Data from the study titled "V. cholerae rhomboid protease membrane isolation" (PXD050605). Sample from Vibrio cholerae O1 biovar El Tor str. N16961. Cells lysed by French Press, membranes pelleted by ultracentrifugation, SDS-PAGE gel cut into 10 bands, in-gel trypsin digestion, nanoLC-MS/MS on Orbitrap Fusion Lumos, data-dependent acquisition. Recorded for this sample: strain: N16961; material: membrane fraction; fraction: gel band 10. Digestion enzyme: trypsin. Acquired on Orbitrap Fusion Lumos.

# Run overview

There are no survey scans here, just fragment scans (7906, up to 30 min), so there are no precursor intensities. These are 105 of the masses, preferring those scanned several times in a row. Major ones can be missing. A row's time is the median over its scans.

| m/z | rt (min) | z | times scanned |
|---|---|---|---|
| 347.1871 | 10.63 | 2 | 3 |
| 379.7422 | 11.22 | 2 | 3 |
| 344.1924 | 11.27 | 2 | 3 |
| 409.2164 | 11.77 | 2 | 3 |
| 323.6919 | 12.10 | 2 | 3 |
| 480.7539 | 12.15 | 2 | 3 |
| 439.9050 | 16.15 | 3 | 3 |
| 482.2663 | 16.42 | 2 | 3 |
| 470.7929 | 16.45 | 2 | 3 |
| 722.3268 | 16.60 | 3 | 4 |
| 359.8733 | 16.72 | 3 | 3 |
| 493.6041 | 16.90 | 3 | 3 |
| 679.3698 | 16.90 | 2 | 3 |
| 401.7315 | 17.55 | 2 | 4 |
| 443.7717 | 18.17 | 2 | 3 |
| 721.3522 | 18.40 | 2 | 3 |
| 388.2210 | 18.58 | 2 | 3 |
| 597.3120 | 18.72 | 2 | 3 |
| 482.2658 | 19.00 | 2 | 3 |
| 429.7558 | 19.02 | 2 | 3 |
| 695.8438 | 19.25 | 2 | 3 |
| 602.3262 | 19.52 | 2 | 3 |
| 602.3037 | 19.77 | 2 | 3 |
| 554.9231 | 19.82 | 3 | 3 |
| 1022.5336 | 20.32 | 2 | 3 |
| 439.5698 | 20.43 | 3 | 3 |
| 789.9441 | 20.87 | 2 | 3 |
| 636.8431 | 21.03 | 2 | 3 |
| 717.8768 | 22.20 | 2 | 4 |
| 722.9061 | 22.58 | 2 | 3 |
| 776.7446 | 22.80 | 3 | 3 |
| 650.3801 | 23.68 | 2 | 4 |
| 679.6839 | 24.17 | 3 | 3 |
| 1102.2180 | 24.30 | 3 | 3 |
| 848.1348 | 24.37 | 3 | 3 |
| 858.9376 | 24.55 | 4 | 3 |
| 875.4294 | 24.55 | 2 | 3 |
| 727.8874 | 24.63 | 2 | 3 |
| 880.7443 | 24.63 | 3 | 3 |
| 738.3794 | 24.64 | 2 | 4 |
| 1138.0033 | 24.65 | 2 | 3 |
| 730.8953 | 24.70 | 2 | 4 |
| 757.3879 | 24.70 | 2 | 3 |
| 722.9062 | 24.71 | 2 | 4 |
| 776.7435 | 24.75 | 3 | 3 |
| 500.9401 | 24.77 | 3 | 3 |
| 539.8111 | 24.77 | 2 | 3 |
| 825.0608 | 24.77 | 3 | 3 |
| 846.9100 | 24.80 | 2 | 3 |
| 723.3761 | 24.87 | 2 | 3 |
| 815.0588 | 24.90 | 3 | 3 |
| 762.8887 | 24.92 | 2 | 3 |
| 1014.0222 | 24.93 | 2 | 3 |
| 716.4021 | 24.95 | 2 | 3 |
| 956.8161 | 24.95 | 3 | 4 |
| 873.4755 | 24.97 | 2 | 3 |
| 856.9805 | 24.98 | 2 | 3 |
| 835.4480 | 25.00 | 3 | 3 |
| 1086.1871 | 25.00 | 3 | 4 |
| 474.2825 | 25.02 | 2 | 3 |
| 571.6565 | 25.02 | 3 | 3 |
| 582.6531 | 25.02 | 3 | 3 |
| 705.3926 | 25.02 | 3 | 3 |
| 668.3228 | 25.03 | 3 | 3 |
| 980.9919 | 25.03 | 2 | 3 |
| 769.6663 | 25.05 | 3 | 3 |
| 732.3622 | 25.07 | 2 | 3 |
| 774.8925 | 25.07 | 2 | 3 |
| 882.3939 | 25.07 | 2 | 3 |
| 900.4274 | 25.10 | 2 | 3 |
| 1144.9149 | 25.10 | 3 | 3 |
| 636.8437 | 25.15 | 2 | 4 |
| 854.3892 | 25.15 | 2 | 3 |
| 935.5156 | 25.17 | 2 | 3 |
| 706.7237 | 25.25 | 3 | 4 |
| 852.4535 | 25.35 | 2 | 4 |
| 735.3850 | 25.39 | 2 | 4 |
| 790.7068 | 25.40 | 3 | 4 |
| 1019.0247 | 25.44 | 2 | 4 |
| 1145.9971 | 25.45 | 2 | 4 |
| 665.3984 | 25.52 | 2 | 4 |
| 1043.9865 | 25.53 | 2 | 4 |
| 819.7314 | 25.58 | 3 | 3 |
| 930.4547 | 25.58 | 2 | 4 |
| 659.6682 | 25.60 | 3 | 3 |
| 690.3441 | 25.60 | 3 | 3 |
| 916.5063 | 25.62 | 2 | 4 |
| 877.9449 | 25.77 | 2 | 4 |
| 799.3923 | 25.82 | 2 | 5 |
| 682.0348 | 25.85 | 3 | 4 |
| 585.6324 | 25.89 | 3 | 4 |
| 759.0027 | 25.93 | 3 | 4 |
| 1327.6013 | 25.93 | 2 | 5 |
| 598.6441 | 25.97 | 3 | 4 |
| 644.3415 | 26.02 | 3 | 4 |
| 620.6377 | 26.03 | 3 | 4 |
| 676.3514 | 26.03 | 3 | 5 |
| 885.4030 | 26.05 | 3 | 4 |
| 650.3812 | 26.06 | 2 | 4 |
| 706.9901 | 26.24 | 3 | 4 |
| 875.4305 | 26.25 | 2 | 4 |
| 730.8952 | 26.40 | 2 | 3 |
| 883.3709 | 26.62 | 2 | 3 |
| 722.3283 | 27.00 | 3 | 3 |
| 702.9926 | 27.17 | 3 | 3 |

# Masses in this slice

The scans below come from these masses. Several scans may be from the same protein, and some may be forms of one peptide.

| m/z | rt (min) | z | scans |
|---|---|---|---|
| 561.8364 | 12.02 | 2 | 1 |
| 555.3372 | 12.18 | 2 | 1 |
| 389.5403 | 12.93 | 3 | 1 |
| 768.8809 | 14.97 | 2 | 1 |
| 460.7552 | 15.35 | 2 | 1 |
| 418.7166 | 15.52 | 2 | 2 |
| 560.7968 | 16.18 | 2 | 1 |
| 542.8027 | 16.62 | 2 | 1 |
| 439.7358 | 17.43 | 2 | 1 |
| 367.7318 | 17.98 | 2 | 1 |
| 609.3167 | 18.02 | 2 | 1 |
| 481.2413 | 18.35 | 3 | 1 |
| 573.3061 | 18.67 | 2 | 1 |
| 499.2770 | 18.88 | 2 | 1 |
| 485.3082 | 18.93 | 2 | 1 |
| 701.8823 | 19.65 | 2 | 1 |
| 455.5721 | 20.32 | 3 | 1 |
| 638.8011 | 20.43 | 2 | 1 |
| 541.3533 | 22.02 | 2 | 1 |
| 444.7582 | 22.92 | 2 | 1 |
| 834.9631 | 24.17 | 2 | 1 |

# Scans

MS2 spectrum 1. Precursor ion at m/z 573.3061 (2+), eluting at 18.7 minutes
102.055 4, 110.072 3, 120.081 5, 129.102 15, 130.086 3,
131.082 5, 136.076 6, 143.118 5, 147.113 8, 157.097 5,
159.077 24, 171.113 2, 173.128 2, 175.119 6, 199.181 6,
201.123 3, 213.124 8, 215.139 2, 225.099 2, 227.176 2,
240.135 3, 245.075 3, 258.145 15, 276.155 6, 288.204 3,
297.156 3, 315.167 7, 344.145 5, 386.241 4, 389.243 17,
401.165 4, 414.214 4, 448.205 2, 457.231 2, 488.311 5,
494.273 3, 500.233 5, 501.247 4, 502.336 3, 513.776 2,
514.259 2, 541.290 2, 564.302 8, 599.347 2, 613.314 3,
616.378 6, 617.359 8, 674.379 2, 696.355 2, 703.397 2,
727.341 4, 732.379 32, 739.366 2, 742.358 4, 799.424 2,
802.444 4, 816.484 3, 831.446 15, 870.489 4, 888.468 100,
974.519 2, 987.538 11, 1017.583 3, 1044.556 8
Suggested sequence: TGVGVDEVLEK (99%)
Annotation: 102.055 (Imm-E), 129.102 (y1-18), 130.086 (y1-17), 131.082 (a2), 147.113 (y1), 157.097 (internal-GV), 159.077 (b2), 240.135 (b3-18), 245.075 (internal-DE), 258.145 (b3), 276.155 (y2), 297.156 (b4-18), 315.167 (b4), 344.145 (internal-VDE), 389.243 (y3), 401.165 (internal-GVDE), 457.231 (internal-DEVL), 488.311 (y4), 494.273 (y9^2+), 513.776 (y10-18^2+), 564.302 (precursor-18^2+), 599.347 (y5-18), 732.379 (y6), 739.366 (b8-18), 831.446 (y7), 888.468 (y8), 987.538 (y9), 1044.556 (y10)

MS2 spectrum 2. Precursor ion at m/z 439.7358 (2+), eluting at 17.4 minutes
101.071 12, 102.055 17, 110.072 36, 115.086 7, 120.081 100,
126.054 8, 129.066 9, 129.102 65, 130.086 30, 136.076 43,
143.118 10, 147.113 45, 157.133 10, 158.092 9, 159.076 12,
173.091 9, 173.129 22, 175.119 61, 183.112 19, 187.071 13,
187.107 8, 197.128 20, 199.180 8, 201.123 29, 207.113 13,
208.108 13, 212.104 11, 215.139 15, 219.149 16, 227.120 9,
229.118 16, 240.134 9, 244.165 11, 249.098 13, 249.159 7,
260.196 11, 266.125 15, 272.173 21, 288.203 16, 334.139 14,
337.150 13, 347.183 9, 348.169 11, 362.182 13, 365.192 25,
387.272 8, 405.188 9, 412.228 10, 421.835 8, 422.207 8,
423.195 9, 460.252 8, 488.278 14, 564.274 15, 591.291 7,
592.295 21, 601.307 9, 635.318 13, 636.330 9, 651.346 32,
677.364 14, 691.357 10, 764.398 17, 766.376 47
Suggested sequence: not identified

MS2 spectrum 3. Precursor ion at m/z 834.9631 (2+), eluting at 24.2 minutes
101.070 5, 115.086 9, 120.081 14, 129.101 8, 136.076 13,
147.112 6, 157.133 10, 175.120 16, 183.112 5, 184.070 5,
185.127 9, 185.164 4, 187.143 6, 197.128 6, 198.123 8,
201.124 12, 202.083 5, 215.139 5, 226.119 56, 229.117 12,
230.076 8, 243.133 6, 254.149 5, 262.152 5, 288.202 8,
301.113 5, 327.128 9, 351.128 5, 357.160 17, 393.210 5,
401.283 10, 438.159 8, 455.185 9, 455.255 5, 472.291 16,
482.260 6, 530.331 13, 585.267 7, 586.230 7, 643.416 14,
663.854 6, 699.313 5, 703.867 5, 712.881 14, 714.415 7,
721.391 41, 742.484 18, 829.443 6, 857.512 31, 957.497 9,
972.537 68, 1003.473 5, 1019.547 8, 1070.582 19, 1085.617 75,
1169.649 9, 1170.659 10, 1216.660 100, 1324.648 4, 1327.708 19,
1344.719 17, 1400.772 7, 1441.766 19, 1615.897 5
Suggested sequence: EVLSAVLQDLEPLSR (99%)
Annotation: 101.070 (Imm-Q), 175.120 (y1), 201.124 (a2), 229.117 (b2), 262.152 (y2), 455.255 (y4-17), 472.291 (y4), 482.260 (b5-18), 714.415 (y6), 829.443 (y7), 957.497 (y8), 1070.582 (y9), 1169.649 (y10), 1170.659 (y10 isotope), 1327.708 (y12)
Probable co-eluting peptide: NDPQMLDDVIEIIR, 2+, precursor 835.92. Ions: 230.076 (b2), 288.202 (y2), 327.128 (b3), 455.185 (b4), 530.331 (y4), 586.230 (b5), 643.416 (y5), 699.313 (b6), 742.484 (y6), 857.512 (y7), 972.537 (y8), 1085.617 (y9), 1216.660 (y10), 1344.719 (y11), 1441.766 (y12)

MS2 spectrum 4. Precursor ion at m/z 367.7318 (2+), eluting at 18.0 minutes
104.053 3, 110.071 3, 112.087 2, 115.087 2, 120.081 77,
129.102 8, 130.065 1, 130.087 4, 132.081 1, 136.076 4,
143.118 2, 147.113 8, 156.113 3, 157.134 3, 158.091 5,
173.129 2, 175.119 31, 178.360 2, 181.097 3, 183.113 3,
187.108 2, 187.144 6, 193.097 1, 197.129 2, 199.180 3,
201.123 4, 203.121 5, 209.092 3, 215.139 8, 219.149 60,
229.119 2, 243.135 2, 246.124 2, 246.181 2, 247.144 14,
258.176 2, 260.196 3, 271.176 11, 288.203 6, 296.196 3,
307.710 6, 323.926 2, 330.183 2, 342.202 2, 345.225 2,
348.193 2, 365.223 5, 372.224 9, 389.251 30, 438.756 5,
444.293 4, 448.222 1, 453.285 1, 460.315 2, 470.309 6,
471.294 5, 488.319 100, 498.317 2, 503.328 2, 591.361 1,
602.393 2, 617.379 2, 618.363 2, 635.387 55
Suggested sequence: no peptide assigned

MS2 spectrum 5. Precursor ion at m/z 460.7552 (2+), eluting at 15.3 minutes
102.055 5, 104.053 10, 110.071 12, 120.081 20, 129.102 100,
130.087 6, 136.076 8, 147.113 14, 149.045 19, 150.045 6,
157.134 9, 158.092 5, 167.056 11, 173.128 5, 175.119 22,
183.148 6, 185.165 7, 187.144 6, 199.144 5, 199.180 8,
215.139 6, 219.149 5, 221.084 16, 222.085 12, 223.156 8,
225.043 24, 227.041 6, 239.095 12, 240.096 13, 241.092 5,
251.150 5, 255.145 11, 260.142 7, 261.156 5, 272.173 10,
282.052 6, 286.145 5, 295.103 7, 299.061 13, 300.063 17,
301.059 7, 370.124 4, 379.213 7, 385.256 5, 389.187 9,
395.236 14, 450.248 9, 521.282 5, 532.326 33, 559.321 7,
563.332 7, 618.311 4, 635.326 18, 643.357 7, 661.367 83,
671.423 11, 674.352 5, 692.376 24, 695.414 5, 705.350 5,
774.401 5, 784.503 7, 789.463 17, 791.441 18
Suggested sequence: MKEFIPR (99%)
Annotation: 102.055 (Imm-E), 104.053 (Imm-M), 120.081 (Imm-F), 158.092 (y1-17), 175.119 (y1), 255.145 (y2-17), 260.142 (b2), 272.173 (y2), 385.256 (y3), 389.187 (b3), 395.236 (y6^2+), 532.326 (y4), 643.357 (y5-18), 661.367 (y5), 789.463 (y6)

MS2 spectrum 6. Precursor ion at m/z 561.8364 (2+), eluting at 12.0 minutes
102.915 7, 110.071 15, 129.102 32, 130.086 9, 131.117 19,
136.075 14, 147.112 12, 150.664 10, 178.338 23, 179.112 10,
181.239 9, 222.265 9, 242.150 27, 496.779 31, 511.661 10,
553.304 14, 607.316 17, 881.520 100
Suggested sequence: unknown

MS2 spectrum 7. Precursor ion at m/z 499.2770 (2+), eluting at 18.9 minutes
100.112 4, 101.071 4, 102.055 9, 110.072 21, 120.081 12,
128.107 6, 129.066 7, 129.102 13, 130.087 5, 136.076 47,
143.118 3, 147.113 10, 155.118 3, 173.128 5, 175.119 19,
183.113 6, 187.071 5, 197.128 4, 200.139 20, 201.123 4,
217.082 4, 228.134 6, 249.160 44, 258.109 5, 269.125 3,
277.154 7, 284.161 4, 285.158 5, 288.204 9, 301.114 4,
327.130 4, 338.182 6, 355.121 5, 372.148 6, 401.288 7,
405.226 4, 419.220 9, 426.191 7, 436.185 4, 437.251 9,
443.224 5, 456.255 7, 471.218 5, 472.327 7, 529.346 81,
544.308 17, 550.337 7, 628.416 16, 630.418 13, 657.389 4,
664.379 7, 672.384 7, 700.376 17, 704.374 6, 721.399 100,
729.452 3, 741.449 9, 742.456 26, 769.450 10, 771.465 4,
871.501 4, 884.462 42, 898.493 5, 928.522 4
Suggested sequence: LYGNLVYR (99%)
Annotation: 136.076 (Imm-Y), 175.119 (y1), 249.160 (a2), 277.154 (b2), 285.158 (internal-GNL), 338.182 (y2), 437.251 (y3), 550.337 (y4), 664.379 (y5), 704.374 (y6-17), 721.399 (y6), 884.462 (y7)

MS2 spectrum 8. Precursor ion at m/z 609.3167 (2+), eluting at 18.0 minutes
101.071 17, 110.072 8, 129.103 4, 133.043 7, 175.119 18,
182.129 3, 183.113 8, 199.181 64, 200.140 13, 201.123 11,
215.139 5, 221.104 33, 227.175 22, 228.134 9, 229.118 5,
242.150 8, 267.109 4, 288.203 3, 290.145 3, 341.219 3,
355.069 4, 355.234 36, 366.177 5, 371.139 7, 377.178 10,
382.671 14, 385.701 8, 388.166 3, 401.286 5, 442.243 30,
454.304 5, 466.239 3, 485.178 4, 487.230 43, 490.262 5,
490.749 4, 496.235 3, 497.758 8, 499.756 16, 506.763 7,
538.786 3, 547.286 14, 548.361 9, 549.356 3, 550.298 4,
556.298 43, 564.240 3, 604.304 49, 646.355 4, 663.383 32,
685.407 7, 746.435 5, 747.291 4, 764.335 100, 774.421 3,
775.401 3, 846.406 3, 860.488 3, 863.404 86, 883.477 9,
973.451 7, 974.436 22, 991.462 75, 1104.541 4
Suggested sequence: LIQVC(+57.02)GGLSDR (99%)
Annotation: 101.071 (Imm-Q), 133.043 (Imm-C(cam)), 175.119 (y1), 183.113 (internal-LS-18), 199.181 (a2), 200.140 (internal-QV-28), 201.123 (internal-LS), 227.175 (b2), 228.134 (internal-QV), 242.150 (internal-IQ), 290.145 (y2), 341.219 (internal-IQV), 355.234 (b3), 377.178 (y3), 382.671 (y7^2+), 388.166 (internal-QVC(+57.02)), 454.304 (b4), 487.230 (y9-18^2+), 490.262 (y4), 496.235 (y9^2+), 547.286 (y5), 604.304 (y6), 764.335 (y7), 863.404 (y8), 973.451 (y9-18), 974.436 (y9-17), 991.462 (y9), 1104.541 (y10)

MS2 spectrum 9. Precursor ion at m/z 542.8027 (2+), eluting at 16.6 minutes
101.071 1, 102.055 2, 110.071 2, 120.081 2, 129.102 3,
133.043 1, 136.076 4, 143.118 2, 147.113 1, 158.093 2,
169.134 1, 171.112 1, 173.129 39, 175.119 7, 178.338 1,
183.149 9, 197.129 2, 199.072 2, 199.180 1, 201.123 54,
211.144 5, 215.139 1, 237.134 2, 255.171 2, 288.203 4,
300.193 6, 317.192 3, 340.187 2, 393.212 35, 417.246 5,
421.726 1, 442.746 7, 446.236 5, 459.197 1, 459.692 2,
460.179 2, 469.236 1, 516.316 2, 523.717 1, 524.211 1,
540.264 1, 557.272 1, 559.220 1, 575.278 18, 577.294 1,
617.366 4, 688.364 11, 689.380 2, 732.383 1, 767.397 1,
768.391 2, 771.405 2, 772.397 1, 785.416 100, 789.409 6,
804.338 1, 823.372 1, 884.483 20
Suggested sequence: TVVPIEEAAR (99%)
Annotation: 102.055 (Imm-E), 158.093 (y1-17), 169.134 (internal-VP-28), 173.129 (a2), 175.119 (y1), 183.149 (internal-PI-28), 197.129 (internal-VP), 201.123 (b2), 211.144 (internal-PI), 300.193 (b3), 317.192 (y3), 340.187 (internal-PIE), 393.212 (y7^2+), 442.746 (y8^2+), 446.236 (y4), 540.264 (internal-PIEEA), 557.272 (y5-18), 575.278 (y5), 688.364 (y6), 768.391 (y7-17), 785.416 (y7), 884.483 (y8)
Probable co-eluting peptide: VHAHDENNEC(+57.02)GIGDTVEIR, 4+, precursor 542.00. Ions: 237.134 (b2), 288.203 (y2), 417.246 (y3), 516.316 (y4), 617.366 (y5), 789.409 (y7)

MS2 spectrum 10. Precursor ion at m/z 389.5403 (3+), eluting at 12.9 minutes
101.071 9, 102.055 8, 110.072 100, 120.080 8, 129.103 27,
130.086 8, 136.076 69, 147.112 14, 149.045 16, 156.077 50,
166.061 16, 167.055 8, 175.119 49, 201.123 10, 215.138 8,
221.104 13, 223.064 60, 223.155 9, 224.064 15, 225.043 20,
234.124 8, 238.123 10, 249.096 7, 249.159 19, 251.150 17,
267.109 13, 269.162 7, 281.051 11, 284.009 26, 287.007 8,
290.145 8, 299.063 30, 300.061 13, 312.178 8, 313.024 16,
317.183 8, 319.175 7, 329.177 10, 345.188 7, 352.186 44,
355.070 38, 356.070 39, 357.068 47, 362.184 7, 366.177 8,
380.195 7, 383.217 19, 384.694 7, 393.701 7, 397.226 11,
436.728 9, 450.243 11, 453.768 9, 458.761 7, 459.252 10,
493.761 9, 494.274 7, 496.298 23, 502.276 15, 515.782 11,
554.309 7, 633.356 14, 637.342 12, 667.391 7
Suggested sequence: YIEQHLAHR (99%)
Annotation: 101.071 (Imm-Q), 102.055 (Imm-E), 110.072 (Imm-H), 136.076 (Imm-Y), 175.119 (y1), 249.159 (a2), 312.178 (y2), 317.183 (y5^2+), 383.217 (y3), 436.728 (y7-18^2+), 450.243 (internal-QHLA), 493.761 (y8-17^2+), 496.298 (y4), 502.276 (y8^2+), 633.356 (y5)

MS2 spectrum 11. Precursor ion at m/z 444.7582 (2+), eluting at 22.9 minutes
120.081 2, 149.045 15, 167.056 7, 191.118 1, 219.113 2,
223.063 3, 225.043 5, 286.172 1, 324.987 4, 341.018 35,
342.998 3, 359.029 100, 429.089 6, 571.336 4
Suggested sequence: FAVPWLR (45%) or FAVPWIR (45%)
These differ only by I and L, which have the same mass.
Annotation for the leading candidate: 120.081 (Imm-F), 191.118 (a2), 219.113 (b2), 286.172 (y4^2+), 571.336 (y4)

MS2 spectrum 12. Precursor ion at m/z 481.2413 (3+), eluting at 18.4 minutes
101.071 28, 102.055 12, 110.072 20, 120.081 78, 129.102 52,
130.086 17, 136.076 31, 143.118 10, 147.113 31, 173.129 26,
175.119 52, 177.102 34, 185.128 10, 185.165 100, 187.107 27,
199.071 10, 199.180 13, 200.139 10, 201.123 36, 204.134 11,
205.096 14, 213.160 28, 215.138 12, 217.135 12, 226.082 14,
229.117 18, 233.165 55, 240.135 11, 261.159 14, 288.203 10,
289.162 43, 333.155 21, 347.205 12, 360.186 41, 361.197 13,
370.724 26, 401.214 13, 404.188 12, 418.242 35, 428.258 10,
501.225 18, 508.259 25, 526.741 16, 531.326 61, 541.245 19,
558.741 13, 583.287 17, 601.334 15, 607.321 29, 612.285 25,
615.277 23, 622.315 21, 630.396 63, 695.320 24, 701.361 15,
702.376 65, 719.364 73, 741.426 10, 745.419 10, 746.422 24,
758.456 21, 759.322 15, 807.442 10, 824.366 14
Suggested sequence: LVLDLEM(+15.99)AHDNR (99%)
Annotation: 102.055 (Imm-E), 110.072 (Imm-H), 175.119 (y1), 185.165 (a2), 213.160 (b2), 289.162 (y2), 404.188 (y3), 501.225 (y8^2+), 526.741 (y9-64^2+), 541.245 (y4), 558.741 (y9^2+), 583.287 (y10-64^2+), 612.285 (y5), 615.277 (y10^2+), 695.320 (y6-64), 759.322 (y6), 824.366 (y7-64)

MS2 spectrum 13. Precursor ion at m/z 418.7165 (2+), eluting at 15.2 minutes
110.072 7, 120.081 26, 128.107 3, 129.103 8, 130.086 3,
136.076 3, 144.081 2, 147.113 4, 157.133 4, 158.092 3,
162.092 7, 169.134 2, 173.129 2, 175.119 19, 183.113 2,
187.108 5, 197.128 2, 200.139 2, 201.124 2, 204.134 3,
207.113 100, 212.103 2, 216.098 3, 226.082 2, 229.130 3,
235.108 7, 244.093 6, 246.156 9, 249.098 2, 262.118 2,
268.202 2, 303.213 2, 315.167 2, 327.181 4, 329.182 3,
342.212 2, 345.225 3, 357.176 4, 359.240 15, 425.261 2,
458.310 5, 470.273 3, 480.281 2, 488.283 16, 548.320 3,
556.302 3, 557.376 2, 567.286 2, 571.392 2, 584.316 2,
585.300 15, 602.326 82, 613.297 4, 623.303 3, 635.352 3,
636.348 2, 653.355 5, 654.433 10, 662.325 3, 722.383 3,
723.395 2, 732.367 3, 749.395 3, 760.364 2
Suggested sequence: no reliable match

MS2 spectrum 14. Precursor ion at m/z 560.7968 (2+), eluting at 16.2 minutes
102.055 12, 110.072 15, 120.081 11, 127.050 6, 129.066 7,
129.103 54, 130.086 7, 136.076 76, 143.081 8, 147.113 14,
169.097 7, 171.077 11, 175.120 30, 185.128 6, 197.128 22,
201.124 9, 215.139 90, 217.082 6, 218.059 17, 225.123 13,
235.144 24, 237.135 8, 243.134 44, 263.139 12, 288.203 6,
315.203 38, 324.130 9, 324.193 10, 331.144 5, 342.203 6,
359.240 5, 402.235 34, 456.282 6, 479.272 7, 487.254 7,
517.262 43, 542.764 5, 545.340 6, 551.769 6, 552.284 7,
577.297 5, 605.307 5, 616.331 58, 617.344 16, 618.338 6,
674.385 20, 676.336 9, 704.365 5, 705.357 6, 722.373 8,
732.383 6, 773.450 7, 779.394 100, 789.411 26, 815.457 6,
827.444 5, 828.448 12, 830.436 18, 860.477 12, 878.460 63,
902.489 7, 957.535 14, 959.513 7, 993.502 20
Suggested sequence: EIVYVDSPAK (99%)
Annotation: 102.055 (a1), 129.103 (y1-18), 130.086 (y1-17), 136.076 (Imm-Y), 147.113 (y1), 169.097 (internal-PA), 201.124 (y2-17), 215.139 (a2), 225.123 (b2-18), 235.144 (internal-VY-28), 243.134 (b2), 263.139 (internal-VY), 315.203 (y3), 324.193 (b3-18), 342.203 (b3), 402.235 (y4), 487.254 (b4-18), 517.262 (y5), 552.284 (precursor-17^2+), 616.331 (y6), 779.394 (y7), 878.460 (y8)

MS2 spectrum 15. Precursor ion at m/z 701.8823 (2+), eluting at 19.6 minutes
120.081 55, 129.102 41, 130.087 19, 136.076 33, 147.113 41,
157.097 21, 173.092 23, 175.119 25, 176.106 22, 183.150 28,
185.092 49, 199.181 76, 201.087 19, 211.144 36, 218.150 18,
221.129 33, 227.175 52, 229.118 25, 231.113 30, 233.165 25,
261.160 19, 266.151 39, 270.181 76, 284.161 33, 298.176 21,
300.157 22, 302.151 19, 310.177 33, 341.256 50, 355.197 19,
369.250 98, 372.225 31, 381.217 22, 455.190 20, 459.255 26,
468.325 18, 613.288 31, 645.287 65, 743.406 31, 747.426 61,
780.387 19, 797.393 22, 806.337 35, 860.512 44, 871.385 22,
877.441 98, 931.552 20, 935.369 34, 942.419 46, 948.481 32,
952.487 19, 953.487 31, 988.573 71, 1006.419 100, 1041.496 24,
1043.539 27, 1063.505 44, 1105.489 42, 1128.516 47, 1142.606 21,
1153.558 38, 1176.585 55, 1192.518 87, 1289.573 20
Suggested sequence: ILLDAPTGYSPQK (99%)
Annotation: 129.102 (y1-18), 130.087 (y1-17), 136.076 (Imm-Y), 147.113 (y1), 199.181 (a2), 227.175 (b2), 300.157 (internal-LDA), 355.197 (y3-17), 372.225 (y3), 459.255 (y4), 780.387 (y7), 877.441 (y8), 948.481 (y9), 1063.505 (y10), 1176.585 (y11)

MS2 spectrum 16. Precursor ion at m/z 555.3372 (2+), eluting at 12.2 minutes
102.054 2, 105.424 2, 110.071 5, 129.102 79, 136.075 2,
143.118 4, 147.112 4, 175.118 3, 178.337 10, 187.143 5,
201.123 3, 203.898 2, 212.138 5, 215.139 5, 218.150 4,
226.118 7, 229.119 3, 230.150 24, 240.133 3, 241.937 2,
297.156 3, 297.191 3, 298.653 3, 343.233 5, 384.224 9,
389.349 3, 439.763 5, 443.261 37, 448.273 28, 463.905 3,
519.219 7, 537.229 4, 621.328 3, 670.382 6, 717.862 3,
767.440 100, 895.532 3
Suggested sequence: LTKPGAVPQAK (99%)
Annotation: 129.102 (y1-18), 147.112 (y1), 187.143 (a2), 201.123 (y2-17), 212.138 (internal-TK-18), 215.139 (b2), 218.150 (y2), 226.118 (internal-PQ), 230.150 (internal-TK), 297.156 (internal-PQA), 343.233 (b3), 384.224 (y8^2+), 439.763 (y9-17^2+), 443.261 (y4), 448.273 (y9^2+), 670.382 (y7), 767.440 (y8), 895.532 (y9)

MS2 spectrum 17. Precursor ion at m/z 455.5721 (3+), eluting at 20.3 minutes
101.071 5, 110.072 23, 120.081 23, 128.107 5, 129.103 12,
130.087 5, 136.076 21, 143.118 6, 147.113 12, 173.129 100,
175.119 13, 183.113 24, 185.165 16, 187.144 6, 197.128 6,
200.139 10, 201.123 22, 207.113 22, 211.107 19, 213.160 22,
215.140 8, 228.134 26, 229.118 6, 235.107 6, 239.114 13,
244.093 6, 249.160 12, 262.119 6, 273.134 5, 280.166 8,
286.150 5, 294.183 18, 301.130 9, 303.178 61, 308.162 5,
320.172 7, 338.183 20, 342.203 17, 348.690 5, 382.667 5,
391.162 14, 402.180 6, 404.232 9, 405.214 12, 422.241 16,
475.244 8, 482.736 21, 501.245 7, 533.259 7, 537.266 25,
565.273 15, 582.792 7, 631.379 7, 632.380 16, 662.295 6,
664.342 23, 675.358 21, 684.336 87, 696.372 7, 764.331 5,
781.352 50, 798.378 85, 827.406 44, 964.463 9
Suggested sequence: SLVTHYVFDQR (99%)
Annotation: 101.071 (Imm-Q), 110.072 (Imm-H), 120.081 (Imm-F), 136.076 (Imm-Y), 173.129 (a2), 175.119 (y1), 183.113 (b2-18), 201.123 (b2), 286.150 (y2-17), 303.178 (y2), 320.172 (internal-VTH-18), 338.183 (internal-VTH), 391.162 (internal-FDQ), 402.180 (internal-THY), 482.736 (y7^2+), 501.245 (internal-VTHY), 533.259 (y8^2+), 565.273 (y4), 582.792 (y9^2+), 664.342 (y5), 827.406 (y6), 964.463 (y7)
Probable co-eluting peptide: LNFDQFK, 2+, precursor 456.23. Ions: 147.113 (y1), 228.134 (b2), 294.183 (y2), 422.241 (y3), 537.266 (y4), 684.336 (y5), 798.378 (y6)

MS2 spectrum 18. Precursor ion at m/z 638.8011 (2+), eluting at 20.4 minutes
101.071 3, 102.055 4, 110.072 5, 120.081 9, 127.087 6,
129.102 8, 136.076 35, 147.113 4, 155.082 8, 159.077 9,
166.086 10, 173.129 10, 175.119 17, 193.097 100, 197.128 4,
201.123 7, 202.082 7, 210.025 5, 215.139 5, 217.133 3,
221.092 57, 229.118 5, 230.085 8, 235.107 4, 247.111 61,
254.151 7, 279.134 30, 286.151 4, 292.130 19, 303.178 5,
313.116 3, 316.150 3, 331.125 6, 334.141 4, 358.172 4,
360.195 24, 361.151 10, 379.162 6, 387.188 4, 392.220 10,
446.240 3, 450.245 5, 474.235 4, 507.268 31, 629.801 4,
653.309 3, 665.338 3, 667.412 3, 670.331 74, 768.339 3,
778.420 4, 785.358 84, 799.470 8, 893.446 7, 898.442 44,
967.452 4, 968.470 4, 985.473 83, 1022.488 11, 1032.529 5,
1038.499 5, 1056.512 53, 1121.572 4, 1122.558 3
Suggested sequence: GYASLDYGFQR (99%)
Annotation: 101.071 (Imm-Q), 120.081 (Imm-F), 136.076 (Imm-Y), 159.077 (internal-AS), 173.129 (internal-SL-28), 175.119 (y1), 193.097 (a2), 201.123 (internal-SL), 221.092 (b2), 229.118 (internal-LD), 235.107 (internal-YA), 286.151 (y2-17), 292.130 (b3), 303.178 (y2), 316.150 (internal-SLD), 361.151 (b4-18), 379.162 (b4), 387.188 (internal-ASLD), 450.245 (y3), 474.235 (b5-18), 507.268 (y4), 629.801 (precursor-18^2+), 653.309 (y5-17), 670.331 (y5), 768.339 (y6-17), 785.358 (y6), 898.442 (y7), 985.473 (y8), 1038.499 (y9-18), 1056.512 (y9)

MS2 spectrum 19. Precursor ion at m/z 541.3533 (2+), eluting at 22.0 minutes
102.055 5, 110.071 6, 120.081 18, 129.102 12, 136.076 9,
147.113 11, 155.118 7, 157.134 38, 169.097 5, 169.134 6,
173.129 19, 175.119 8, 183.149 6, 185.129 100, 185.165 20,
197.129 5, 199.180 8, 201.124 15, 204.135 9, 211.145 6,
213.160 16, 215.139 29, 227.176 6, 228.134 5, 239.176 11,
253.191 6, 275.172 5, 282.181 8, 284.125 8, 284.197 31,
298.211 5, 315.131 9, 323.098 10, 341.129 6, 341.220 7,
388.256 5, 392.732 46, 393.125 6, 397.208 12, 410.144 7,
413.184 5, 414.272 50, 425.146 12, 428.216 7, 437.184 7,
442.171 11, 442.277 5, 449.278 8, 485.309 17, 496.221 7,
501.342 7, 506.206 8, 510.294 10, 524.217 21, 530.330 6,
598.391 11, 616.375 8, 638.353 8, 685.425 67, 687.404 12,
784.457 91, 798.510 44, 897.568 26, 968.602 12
Suggested sequence: LAVISLAPIGK (99%)
Annotation: 129.102 (y1-18), 147.113 (y1), 157.134 (a2), 169.097 (internal-AP), 173.129 (internal-IS-28), 183.149 (internal-PI-28), 185.129 (b2), 185.165 (internal-VI-28), 201.124 (internal-IS), 204.135 (y2), 211.145 (internal-PI), 213.160 (internal-VI), 282.181 (internal-LAP), 284.197 (b3), 414.272 (y4), 485.309 (y5), 598.391 (y6), 685.425 (y7), 798.510 (y8)

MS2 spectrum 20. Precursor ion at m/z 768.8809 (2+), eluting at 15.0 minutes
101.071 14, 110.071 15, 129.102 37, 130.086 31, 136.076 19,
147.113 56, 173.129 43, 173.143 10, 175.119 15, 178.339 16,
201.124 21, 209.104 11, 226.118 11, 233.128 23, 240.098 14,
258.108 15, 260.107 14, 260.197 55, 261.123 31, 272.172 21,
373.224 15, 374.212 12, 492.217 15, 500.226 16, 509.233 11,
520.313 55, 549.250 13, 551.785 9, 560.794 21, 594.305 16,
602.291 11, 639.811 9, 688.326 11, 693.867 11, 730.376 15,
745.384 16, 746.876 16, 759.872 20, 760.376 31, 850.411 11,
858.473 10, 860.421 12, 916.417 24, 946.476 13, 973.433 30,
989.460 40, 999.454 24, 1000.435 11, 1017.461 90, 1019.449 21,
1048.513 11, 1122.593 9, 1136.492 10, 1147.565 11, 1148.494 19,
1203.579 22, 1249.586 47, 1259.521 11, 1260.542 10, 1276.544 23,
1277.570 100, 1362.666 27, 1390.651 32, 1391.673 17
Suggested sequence: unknown

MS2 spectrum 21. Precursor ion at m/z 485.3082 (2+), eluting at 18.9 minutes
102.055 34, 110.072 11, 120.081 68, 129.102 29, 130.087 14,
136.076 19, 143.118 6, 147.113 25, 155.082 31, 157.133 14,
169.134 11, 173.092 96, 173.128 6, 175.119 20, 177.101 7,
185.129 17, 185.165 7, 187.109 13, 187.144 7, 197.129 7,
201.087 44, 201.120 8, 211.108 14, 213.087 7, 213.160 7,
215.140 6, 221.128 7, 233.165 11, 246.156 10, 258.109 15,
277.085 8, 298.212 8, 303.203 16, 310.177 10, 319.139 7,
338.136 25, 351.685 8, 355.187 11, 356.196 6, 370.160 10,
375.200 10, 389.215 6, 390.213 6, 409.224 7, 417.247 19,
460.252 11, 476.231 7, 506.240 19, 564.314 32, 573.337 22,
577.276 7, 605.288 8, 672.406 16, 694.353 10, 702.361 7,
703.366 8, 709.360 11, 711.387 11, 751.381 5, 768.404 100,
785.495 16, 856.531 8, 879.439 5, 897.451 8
Suggested sequence: IALVLAGGGAK (99%)
Annotation: 129.102 (y1-18), 130.087 (y1-17), 147.113 (y1), 157.133 (a2), 185.129 (b2), 298.212 (b3), 389.215 (y5), 460.252 (y6), 573.337 (y7), 672.406 (y8), 785.495 (y9), 856.531 (y10)
Probable co-eluting peptide: AEGFFNGVK, 2+, precursor 484.75. Ions: 201.087 (b2), 258.109 (b3), 303.203 (y3), 417.247 (y4), 564.314 (y5), 711.387 (y6), 768.404 (y7), 897.451 (y8)

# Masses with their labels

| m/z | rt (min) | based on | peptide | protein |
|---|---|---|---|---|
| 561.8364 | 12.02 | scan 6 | not assigned | - |
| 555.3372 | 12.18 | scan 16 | LTKPGAVPQAK | 7,8-dihydroneopterin aldolase (Q9KUJ6) |
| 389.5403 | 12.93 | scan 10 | YIEQHLAHR | Transcriptional regulator, AraC/XylS family (Q9KKM9) |
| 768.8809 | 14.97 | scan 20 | not assigned | - |
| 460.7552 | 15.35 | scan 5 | MKEFIPR | lepA |
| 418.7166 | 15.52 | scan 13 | not assigned | - |
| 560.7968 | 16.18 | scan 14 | EIVYVDSPAK | lepA |
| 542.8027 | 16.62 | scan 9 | TVVPIEEAAR | Inner membrane protein YccF (Q9KKQ1) |
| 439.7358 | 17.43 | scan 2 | not assigned | - |
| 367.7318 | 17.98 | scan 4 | not assigned | - |
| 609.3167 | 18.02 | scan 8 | LIQVC(+57.02)GGLSDR | lepA |
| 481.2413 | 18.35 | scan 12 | LVLDLEM(+15.99)AHDNR | 7,8-dihydroneopterin aldolase (Q9KUJ6) |
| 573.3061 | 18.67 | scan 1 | TGVGVDEVLEK | lepA |
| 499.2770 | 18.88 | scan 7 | LYGNLVYR | PNPLA domain-containing protein (Q9KUB9) |
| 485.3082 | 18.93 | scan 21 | IALVLAGGGAK | PNPLA domain-containing protein (Q9KUB9) |
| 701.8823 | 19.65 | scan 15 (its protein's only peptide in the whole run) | ILLDAPTGYSPQK | Mannosyl-transferase (H9L4R0) (rests on one peptide) |
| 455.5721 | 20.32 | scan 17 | SLVTHYVFDQR | Chemotaxis protein CheY, putative (Q9KSE1) |
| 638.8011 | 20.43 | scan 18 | GYASLDYGFQR | lepA |
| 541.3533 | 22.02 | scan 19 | LAVISLAPIGK | Inner membrane protein YccF (Q9KKQ1) |
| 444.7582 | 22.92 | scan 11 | FAVPWLR (I or L uncertain) | 7,8-dihydroneopterin aldolase (Q9KUJ6) |
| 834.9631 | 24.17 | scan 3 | EVLSAVLQDLEPLSR | Chemotaxis protein CheY, putative (Q9KSE1) |

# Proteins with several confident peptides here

- Scans 1, 5, 8, 14 and 18: 5 peptides of Elongation factor 4 (lepA, Q9KPB0). These scans cover residues 24-34, 165-175, 380-389, 464-474 and 515-521 of its 597 residues.
- Scans 3 and 17: 2 peptides of Chemotaxis protein CheY, putative (VC_1316, Q9KSE1). These scans cover residues 14-28 and 127-137 of its 158 residues.
- Scans 7 and 21: 2 peptides of PNPLA domain-containing protein (VC_0603, Q9KUB9). These scans cover residues 35-45 and 678-685 of its 764 residues.
- Scans 9 and 19: 2 peptides of Inner membrane protein YccF (VC_A1051, Q9KKQ1). These scans cover residues 117-137 of its 143 residues.
- Scans 11, 12 and 16: 3 peptides of 7,8-dihydroneopterin aldolase (VC_0524, Q9KUJ6). These scans cover residues 40-51, 99-105 and 108-118 of its 129 residues.